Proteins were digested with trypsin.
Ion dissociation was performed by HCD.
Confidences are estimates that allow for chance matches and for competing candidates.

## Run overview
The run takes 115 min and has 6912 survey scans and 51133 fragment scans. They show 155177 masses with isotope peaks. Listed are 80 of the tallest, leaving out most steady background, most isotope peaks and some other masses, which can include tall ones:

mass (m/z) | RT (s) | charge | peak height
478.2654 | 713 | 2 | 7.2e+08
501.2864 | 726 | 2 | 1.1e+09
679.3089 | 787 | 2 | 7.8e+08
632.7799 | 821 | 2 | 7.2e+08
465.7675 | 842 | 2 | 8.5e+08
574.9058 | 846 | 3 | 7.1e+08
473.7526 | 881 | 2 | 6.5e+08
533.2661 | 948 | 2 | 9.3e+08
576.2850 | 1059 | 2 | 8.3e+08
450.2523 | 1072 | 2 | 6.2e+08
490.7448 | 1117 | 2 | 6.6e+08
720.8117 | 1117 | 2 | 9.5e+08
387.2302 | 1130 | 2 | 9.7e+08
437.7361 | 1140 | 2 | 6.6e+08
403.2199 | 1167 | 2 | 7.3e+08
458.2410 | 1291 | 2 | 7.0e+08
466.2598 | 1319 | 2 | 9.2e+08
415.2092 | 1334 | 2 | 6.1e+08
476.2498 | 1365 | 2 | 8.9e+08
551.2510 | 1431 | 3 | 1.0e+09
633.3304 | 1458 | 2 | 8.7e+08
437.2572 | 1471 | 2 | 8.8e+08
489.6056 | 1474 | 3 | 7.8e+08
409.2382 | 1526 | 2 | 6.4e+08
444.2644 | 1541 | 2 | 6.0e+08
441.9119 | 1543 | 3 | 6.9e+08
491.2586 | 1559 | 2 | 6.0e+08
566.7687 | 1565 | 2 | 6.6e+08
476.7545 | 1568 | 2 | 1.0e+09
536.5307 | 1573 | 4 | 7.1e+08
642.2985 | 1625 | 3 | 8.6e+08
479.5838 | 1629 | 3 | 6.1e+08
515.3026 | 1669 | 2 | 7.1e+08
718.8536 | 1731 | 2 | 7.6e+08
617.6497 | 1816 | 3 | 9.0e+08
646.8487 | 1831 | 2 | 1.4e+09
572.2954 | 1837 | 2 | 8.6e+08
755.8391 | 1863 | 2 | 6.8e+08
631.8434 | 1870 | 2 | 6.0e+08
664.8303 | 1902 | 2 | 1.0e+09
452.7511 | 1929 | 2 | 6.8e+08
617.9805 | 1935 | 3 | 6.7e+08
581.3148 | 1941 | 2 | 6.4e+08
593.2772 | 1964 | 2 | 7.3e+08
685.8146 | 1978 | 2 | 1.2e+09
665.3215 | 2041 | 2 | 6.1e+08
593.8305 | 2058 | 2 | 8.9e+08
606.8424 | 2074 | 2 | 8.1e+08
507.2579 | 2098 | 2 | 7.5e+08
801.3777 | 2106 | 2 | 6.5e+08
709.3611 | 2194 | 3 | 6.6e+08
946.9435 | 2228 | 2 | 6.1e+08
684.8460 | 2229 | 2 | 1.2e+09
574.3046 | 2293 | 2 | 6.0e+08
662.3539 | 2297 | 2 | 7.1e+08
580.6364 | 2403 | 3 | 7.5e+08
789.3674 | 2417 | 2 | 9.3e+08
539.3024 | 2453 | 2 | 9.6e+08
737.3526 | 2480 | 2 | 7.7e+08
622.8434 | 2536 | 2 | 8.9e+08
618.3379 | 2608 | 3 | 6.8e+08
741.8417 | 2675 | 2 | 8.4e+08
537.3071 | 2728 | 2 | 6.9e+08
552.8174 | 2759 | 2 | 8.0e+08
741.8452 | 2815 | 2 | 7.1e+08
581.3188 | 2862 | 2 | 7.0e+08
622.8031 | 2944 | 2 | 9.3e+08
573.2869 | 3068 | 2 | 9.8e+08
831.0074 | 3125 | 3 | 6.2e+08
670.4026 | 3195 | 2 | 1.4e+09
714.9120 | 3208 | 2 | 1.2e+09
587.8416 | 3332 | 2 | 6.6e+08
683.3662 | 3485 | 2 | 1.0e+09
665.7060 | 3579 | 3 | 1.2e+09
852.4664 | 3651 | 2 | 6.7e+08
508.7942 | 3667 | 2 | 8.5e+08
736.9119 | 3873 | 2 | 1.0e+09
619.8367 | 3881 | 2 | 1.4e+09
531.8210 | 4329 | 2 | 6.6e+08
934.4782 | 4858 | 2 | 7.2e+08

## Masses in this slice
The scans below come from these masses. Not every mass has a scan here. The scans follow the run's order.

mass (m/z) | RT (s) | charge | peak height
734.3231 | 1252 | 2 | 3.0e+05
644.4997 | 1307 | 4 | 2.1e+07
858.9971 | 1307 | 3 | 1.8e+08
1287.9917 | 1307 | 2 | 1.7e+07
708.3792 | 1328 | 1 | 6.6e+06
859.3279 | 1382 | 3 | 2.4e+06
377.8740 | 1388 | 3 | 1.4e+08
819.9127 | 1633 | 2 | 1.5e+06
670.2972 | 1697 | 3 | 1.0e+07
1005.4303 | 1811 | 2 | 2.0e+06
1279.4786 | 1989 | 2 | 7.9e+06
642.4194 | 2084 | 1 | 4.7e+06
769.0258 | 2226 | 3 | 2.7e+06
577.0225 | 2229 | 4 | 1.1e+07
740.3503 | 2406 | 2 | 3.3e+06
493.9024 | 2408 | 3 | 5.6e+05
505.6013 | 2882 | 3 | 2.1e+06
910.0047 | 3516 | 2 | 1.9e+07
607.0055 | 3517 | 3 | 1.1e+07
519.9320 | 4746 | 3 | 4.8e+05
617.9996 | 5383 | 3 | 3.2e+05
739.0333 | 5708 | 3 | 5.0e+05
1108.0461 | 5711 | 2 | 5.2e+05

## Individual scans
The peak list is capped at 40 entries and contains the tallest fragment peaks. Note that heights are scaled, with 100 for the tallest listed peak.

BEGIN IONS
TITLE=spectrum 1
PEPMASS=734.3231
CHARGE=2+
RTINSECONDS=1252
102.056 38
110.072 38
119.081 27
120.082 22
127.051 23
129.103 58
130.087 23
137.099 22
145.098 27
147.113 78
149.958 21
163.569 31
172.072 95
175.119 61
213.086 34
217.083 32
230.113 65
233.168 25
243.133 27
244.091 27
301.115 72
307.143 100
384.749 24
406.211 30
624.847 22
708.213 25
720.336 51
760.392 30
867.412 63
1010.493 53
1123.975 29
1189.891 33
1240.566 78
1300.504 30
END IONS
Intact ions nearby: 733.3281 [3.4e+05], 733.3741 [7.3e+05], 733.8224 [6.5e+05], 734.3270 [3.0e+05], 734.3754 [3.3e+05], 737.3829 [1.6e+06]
Top candidate: NGENGQFANEVC[Carbamidomethyl]K isolated at M+1
Match confidence: confident
What each peak is: y1 147.113; y2 307.143; y3 406.211; y6 720.336; y7 867.412; b2 172.072; b3 301.115; y1-H2O 129.103; y1-NH3 130.087; immonium E 102.056; immonium F 120.082

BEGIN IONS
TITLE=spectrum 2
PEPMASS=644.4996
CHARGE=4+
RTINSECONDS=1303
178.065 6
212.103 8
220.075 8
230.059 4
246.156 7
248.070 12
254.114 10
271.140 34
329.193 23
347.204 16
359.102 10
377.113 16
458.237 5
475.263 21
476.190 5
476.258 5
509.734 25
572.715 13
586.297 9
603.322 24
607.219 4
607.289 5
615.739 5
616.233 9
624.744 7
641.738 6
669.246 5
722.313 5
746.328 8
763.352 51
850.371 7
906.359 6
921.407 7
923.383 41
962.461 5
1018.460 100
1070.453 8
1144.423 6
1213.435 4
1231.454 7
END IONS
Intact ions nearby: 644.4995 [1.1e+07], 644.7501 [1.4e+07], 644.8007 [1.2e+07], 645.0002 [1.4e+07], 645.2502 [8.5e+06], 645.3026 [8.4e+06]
Top candidate: C[Carbamidomethyl]SEVATHDEDSC[Carbamidomethyl]NFC[Carbamidomethyl]C[Carbamidomethyl]QQTAR
Match confidence: confident
What each peak is: y2 246.156; y3 347.204; y4 475.263; y5 603.322; y6 763.352; y7 923.383; y8 1070.453; b2 248.070; b3 377.113; b10 1144.423; b10++ 572.715; b11 1231.454; b11++ 616.233; y3-H2O 329.193; y4-NH3 458.237; y5-NH3 586.297; y6-NH3 746.328; y7-NH3 906.359; b2-H2O 230.059; b3-H2O 359.102; b11-H2O 1213.435; a2 220.075
Probably co-isolated: NGVPAQDYDGPR (2+), giving b3 271.140; y5 607.289; y6 722.313; y7 850.371; y8 921.407; y9 1018.460

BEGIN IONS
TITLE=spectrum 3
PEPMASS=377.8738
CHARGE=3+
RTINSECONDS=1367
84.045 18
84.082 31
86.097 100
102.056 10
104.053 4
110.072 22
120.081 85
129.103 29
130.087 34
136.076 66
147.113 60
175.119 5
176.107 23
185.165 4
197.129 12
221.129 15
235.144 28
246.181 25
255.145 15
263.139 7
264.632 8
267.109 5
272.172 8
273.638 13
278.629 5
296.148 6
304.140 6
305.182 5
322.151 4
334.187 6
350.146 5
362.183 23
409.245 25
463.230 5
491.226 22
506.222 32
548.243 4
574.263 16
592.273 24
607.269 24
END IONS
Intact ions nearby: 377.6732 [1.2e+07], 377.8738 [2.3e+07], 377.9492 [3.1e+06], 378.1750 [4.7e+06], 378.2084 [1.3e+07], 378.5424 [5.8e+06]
Top candidate: EIHETLYVK
Match confidence: fairly confident
What each peak is: y1 147.113; y2 246.181; y3 409.245; b6++ 362.183; y1-H2O 129.103; y1-NH3 130.087; b4-H2O 491.226; b5-H2O 592.273; a1 102.056; internal-YV-CO 235.144; internal-YV 263.139; internal-HE 267.109; immonium E-H2O 84.045; immonium K-NH3 84.082; immonium L/I 86.097; immonium H 110.072; immonium Y 136.076

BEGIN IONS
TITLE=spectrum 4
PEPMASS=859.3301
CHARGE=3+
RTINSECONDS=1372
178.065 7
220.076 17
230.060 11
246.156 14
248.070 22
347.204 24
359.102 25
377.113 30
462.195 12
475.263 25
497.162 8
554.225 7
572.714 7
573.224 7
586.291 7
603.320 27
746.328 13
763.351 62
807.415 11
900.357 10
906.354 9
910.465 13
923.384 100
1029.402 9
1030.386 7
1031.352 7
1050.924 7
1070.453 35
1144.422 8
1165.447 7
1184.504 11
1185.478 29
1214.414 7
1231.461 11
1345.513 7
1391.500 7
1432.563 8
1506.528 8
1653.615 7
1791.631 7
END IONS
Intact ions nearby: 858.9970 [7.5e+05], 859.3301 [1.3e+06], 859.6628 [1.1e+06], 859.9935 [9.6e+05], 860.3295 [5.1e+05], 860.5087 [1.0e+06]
Compared with scan 2, the neutral mass is about 1.00 Da heavier. Shared peaks include that scan's b11, y2, y3, y4, y5, y6, y7 and y8.
Top candidate: C[Carbamidomethyl]SEVATHDEDSC[Carbamidomethyl]N[Deamidated]FC[Carbamidomethyl]C[Carbamidomethyl]QQTAR
Match confidence: fairly confident
What each peak is: y2 246.156; y3 347.204; y4 475.263; y5 603.320; y6 763.351; y7 923.384; y7++ 462.195; y8 1070.453; y9 1185.478; y10 1345.513; y14 1791.631; b2 248.070; b3 377.113; b8 900.357; b9 1029.402; b10 1144.422; b10++ 572.714; b11 1231.461; b12 1391.500; b13 1506.528; y5-NH3 586.291; y6-NH3 746.328; y7-NH3 906.354; b2-H2O 230.060; b3-H2O 359.102; a2 220.076; internal-HDED 497.162

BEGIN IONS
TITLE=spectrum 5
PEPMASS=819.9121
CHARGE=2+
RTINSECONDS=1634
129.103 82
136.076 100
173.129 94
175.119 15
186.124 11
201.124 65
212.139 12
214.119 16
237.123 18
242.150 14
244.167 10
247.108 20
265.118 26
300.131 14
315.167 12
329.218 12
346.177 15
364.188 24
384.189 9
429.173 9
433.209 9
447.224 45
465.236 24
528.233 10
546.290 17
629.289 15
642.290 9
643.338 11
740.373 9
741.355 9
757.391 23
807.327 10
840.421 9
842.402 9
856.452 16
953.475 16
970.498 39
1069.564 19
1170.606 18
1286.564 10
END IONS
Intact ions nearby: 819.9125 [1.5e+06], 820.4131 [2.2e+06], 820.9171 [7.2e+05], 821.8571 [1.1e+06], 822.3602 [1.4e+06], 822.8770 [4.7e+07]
Top candidate: unassigned

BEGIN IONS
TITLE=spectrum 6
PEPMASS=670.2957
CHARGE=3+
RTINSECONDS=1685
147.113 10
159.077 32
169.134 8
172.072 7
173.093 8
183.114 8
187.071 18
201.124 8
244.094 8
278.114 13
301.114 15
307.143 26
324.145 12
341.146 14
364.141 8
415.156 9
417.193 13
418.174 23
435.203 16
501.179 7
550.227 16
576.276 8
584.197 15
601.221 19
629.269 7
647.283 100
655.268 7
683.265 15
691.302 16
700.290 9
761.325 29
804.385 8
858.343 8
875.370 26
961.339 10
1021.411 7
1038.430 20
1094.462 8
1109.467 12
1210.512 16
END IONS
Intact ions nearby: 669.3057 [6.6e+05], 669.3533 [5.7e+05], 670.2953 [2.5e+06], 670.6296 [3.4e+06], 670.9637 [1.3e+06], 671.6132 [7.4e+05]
Top candidate: DANGNEVVTAYNNPDQC[Carbamidomethyl]K
Match confidence: confident
What each peak is: y1 147.113; y2 307.143; y3 435.203; y4 550.227; y5 647.283; y5++ 324.145; y6 761.325; y7 875.370; y8 1038.430; y9 1109.467; y10 1210.512; b2 187.071; b3 301.114; b6 601.221; b7 700.290; y3-H2O 417.193; y3-NH3 418.174; y5-H2O 629.269; y7-NH3 858.343; y8-NH3 1021.411; b6-NH3 584.197; b7-NH3 683.265; a2 159.077; internal-NG 172.072; internal-TA 173.093; internal-VT-H2O 183.114; internal-VT 201.124; internal-NE 244.094; internal-YN 278.114; internal-PDQ 341.146; internal-NGNE 415.156; internal-PDQC[Carbamidomethyl] 501.179

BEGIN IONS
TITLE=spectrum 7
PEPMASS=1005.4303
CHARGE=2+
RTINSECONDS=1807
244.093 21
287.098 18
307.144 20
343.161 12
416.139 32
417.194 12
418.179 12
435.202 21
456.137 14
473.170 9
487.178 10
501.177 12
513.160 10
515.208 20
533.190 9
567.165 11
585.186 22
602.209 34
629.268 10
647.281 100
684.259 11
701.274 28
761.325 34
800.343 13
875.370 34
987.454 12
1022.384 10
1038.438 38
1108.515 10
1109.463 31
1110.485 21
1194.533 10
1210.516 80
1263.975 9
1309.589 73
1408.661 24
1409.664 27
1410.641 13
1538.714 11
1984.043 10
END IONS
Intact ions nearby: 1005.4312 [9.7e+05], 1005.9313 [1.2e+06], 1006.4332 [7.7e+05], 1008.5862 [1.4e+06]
Against scan 6, the neutral mass is about 0.98 Da heavier. The peaks in common include scan 6's y2, y3, y5, y6, y7, y8, y9 and y10. Moved by the same mass: that scan's b6 to 602.209, b7 to 701.274.
Top candidate: DAN[Deamidated]GNEVVTAYNNPDQC[Carbamidomethyl]K
Match confidence: fairly confident
What each peak is: y2 307.144; y3 435.202; y5 647.281; y6 761.325; y7 875.370; y8 1038.438; y9 1109.463; y10 1210.516; y11 1309.589; y12 1408.661; b6 602.209; b7 701.274; b8 800.343; y3-H2O 417.194; y3-NH3 418.179; y5-H2O 629.268; b5-NH3 456.137; b6-NH3 585.186; internal-NE 244.093; internal-N[Deamidated]GN 287.098; internal-NEV 343.161; internal-N[Deamidated]GNE 416.139; internal-PDQC[Carbamidomethyl] 501.177; y12 M+1 1409.664

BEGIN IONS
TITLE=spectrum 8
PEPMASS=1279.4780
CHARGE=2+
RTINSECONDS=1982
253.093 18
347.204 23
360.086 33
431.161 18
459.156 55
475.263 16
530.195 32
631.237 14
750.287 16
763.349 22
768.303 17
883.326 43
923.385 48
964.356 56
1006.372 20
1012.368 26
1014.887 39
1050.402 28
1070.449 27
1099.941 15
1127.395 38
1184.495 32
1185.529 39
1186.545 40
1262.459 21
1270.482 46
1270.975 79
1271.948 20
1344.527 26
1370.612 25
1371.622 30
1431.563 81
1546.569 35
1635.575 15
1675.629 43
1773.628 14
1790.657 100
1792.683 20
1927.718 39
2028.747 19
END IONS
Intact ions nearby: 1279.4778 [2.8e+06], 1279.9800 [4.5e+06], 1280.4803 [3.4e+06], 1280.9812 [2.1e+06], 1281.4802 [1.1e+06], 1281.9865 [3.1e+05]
Relative to scan 2, this peptide measures about 17.03 Da lighter. The peaks in common include scan 2's y3, y4, y6, y7 and y8. Moved by the same mass: that scan's b3 to 360.086, b10 to 1127.395.
Top candidate: C[Pyro-carbamidomethyl]SEVATHDEDSC[Carbamidomethyl]NFC[Carbamidomethyl]C[Carbamidomethyl]QQTAR
Match confidence: leaning
What each peak is: y3 347.204; y4 475.263; y6 763.349; y7 923.385; y8 1070.449; y9 1184.495; y10 1344.527; y11 1431.563; y12 1546.569; y13 1675.629; y14 1790.657; y15 1927.718; y15++ 964.356; y16 2028.747; y16++ 1014.887; y17++ 1050.402; y18++ 1099.941; b3 360.086; b4 459.156; b5 530.195; b6 631.237; b7 768.303; b8 883.326; b9 1012.368; b10 1127.395; b14 1635.575; y14-NH3 1773.628; y16-NH3++ 1006.372; b7-H2O 750.287; a4 431.161; precursor-H2O++ 1270.482; precursor-NH3++ 1270.975; internal-HD 253.093

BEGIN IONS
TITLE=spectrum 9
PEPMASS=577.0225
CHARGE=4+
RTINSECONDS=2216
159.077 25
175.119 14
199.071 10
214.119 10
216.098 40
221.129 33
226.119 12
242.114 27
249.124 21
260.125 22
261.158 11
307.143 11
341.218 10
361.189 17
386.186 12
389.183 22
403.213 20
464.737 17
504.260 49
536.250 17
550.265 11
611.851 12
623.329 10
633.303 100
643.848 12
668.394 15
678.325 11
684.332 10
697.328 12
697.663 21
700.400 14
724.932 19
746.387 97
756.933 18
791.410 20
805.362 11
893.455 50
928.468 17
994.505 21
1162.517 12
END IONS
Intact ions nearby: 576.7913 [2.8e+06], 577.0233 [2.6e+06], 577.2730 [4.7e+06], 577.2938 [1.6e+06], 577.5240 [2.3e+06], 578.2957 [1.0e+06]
Top candidate: TNDQDRDSQGFIHLQMGTNK
Match confidence: fairly confident
What each peak is: y2 261.158; y5 550.265; y6 678.325; y7 791.410; y8 928.468; y8++ 464.737; y11++ 623.329; y18+++ 697.328; b2 216.098; b2-NH3 199.071; y18+++ M+1 697.663

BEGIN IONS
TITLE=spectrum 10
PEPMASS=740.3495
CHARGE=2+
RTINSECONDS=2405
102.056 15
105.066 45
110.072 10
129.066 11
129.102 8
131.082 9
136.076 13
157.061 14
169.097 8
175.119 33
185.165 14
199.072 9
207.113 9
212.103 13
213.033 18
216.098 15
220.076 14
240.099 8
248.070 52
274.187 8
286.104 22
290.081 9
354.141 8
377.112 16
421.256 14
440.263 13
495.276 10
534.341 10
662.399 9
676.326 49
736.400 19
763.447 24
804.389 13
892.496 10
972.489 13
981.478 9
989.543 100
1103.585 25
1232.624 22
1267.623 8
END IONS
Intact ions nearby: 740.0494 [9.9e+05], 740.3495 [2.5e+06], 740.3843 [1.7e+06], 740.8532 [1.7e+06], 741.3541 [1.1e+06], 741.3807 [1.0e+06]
Top candidate: SC[Carbamidomethyl]ENPETQLFVR
Match confidence: confident
What each peak is: y1 175.119; y2 274.187; y3 421.256; y4 534.341; y5 662.399; y6 763.447; y7 892.496; y8 989.543; y8++ 495.276; y9 1103.585; y10 1232.624; b2 248.070; b3 377.112; a2 220.076; internal-NP 212.103; internal-C[Carbamidomethyl]E 290.081; immonium E 102.056

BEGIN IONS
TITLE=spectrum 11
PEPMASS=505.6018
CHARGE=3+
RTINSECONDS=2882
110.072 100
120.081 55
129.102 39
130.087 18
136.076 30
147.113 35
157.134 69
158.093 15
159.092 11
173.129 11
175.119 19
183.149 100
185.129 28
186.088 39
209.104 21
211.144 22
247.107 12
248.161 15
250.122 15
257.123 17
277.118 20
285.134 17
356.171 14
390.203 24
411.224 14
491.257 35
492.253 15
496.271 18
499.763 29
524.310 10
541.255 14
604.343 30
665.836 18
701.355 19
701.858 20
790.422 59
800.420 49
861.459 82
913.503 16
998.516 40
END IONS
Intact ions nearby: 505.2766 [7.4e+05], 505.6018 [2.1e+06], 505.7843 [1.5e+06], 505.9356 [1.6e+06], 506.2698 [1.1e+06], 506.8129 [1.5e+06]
Top candidate: LANAFHAWLTNTR
Match confidence: confident
What each peak is: y1 175.119; y4 491.257; y5 604.343; y6 790.422; y7 861.459; y8 998.516; y8++ 499.763; y11++ 665.836; y12++ 701.355; b2 185.129; y1-NH3 158.093; a2 157.134; internal-AN 186.088; internal-HA 209.104; internal-ANA 257.123; internal-FH 285.134; internal-AFH 356.171; immonium H 110.072; immonium F 120.081; immonium W 159.092; y12++ M+1 701.858

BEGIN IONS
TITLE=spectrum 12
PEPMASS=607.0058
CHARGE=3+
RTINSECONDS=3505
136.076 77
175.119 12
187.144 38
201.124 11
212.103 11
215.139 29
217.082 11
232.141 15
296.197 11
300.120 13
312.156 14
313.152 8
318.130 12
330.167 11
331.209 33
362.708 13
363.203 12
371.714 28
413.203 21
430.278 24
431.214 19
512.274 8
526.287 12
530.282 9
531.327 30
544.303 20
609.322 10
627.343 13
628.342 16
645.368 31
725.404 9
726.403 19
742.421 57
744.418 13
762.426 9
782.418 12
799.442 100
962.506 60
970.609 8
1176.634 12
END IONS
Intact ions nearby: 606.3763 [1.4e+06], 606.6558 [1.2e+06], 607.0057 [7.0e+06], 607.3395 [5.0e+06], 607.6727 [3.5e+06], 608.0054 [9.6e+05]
Top candidate: LTDTLVTLYGPNTVVGR
Match confidence: confident
What each peak is: y1 175.119; y2 232.141; y3 331.209; y4 430.278; y5 531.327; y6 645.368; y7 742.421; y7++ 371.714; y8 799.442; y9 962.506; y11 1176.634; b2 215.139; b3 330.167; b4 431.214; b5 544.303; b7 744.418; y6-NH3 628.342; y7-H2O++ 362.708; y7-NH3++ 363.203; y8-NH3 782.418; b3-H2O 312.156; b4-H2O 413.203; b5-H2O 526.287; b7-H2O 726.403; a2 187.144; internal-VT 201.124; internal-PN 212.103; internal-TD 217.082; internal-TDT-H2O 300.120; internal-PNT 313.152; internal-TDT 318.130; immonium Y 136.076

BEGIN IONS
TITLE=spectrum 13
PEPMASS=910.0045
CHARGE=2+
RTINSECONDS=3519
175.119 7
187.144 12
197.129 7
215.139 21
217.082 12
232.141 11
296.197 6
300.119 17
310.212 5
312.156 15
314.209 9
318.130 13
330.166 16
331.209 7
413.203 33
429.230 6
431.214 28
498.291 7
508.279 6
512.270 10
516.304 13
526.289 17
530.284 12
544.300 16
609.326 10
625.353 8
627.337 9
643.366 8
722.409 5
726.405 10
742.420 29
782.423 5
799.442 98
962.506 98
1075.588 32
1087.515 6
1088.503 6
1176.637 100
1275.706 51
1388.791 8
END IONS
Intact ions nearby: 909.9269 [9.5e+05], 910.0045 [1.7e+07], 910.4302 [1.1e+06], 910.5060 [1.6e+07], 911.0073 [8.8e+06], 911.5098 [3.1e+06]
Same neutral mass as scan 12, in a different charge state and at about the same time. Shared peaks include that scan's b5, y1, y2, y3, y7, y8, y9 and y11.
Top candidate: LTDTLVTLYGPNTVVGR
Match confidence: confident
What each peak is: y1 175.119; y2 232.141; y3 331.209; y7 742.420; y8 799.442; y9 962.506; y10 1075.588; y11 1176.637; y12 1275.706; y13 1388.791; b2 215.139; b3 330.166; b4 431.214; b5 544.300; b6 643.366; y8-NH3 782.423; b2-H2O 197.129; b3-H2O 312.156; b4-H2O 413.203; b5-H2O 526.289; b6-H2O 625.353; b7-H2O 726.405; a2 187.144; a5 516.304; internal-TD 217.082; internal-TLV-H2O 296.197; internal-TDT-H2O 300.119; internal-TLV 314.209; internal-TDT 318.130

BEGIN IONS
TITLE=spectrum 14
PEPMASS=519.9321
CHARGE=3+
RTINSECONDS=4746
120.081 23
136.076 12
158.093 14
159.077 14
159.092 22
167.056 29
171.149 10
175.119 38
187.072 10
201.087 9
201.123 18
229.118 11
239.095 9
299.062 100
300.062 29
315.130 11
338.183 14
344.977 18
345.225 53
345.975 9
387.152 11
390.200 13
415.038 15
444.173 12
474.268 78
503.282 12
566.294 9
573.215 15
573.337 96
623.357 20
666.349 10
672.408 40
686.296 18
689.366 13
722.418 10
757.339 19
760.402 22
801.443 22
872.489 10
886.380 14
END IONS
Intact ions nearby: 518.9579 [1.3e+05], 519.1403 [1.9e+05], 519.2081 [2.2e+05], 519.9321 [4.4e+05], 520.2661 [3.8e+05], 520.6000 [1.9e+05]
Top candidate: N[Deamidated]AQEELAEVVEGLR
Match confidence: confident
What each peak is: y1 175.119; y3 345.225; y4 474.268; y5 573.337; y6 672.408; y7 801.443; y8 872.489; b2 187.072; b3 315.130; b4 444.173; b5 573.215; b6 686.296; b7 757.339; b8 886.380; y1-NH3 158.093; a2 159.077; internal-AE 201.087; internal-EV-CO 201.123; internal-EV 229.118; internal-QEE 387.152

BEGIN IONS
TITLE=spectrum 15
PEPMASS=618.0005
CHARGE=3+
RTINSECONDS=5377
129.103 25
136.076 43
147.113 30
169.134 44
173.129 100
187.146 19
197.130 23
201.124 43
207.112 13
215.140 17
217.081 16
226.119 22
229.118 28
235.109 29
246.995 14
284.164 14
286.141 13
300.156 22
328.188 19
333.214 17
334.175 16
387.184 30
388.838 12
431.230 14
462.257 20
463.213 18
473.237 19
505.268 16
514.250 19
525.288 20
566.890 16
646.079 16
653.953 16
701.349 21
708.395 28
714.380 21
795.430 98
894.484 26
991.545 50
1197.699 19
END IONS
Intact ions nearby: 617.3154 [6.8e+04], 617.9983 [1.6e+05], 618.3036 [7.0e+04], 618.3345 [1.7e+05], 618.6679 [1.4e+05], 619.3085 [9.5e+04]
Top candidate: TVADLVDFPVSFVESVK
Match confidence: confident
What each peak is: y1 147.113; y3 333.214; y4 462.257; y6 708.395; y7 795.430; y8 894.484; y9 991.545; b2 201.124; b4 387.184; b7 714.380; y1-H2O 129.103; a2 173.129; internal-PV-CO 169.134; internal-PV 197.130; internal-SF-CO 207.112; internal-ES 217.081; internal-DL 229.118; internal-SF 235.109; internal-VAD 286.141; internal-ADL 300.156; internal-DLV 328.188; internal-VSF 334.175; internal-FPVS 431.230

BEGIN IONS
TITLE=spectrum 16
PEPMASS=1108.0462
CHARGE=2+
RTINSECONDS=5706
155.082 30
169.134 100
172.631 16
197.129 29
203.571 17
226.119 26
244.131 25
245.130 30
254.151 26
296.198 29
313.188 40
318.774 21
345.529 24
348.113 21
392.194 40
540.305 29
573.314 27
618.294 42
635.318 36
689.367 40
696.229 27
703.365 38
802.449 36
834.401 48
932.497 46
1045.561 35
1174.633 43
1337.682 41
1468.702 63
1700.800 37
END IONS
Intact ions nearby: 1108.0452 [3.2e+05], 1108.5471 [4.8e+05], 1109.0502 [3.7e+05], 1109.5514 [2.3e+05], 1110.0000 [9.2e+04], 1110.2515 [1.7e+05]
Top candidate: DKPFFPSLIEYMSSGPVVAM
Match confidence: fairly confident
What each peak is: y6 573.314; b2 244.131; b5 635.318; b8 932.497; b9 1045.561; b10 1174.633; b11 1337.682; b12 1468.702; b2-H2O 226.119; b5-NH3 618.294; a3 313.188; internal-GPV 254.151; internal-PVV 296.198; internal-PSLIE 540.305; internal-PFFPSL 689.367

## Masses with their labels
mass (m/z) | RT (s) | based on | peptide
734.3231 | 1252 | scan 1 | NGENGQFANEVC[Carbamidomethyl]K isolated at M+1
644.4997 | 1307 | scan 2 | C[Carbamidomethyl]SEVATHDEDSC[Carbamidomethyl]NFC[Carbamidomethyl]C[Carbamidomethyl]QQTAR
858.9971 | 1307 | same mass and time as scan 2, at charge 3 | C[Carbamidomethyl]SEVATHDEDSC[Carbamidomethyl]NFC[Carbamidomethyl]C[Carbamidomethyl]QQTAR
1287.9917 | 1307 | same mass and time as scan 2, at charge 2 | C[Carbamidomethyl]SEVATHDEDSC[Carbamidomethyl]NFC[Carbamidomethyl]C[Carbamidomethyl]QQTAR
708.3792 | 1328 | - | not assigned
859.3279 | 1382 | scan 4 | C[Carbamidomethyl]SEVATHDEDSC[Carbamidomethyl]N[Deamidated]FC[Carbamidomethyl]C[Carbamidomethyl]QQTAR
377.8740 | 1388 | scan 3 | EIHETLYVK
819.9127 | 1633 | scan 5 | not assigned
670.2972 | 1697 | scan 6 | DANGNEVVTAYNNPDQC[Carbamidomethyl]K
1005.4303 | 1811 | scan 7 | DAN[Deamidated]GNEVVTAYNNPDQC[Carbamidomethyl]K
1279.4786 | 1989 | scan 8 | C[Pyro-carbamidomethyl]SEVATHDEDSC[Carbamidomethyl]NFC[Carbamidomethyl]C[Carbamidomethyl]QQTAR (uncertain)
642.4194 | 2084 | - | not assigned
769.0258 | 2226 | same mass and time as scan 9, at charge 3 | TNDQDRDSQGFIHLQMGTNK
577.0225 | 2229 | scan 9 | TNDQDRDSQGFIHLQMGTNK
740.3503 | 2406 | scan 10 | SC[Carbamidomethyl]ENPETQLFVR
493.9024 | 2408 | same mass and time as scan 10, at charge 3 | SC[Carbamidomethyl]ENPETQLFVR
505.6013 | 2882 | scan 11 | LANAFHAWLTNTR
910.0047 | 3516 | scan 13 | LTDTLVTLYGPNTVVGR
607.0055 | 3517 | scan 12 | LTDTLVTLYGPNTVVGR
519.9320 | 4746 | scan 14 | N[Deamidated]AQEELAEVVEGLR
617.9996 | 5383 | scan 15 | TVADLVDFPVSFVESVK
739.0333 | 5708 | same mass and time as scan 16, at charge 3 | DKPFFPSLIEYMSSGPVVAM
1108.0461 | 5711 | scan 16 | DKPFFPSLIEYMSSGPVVAM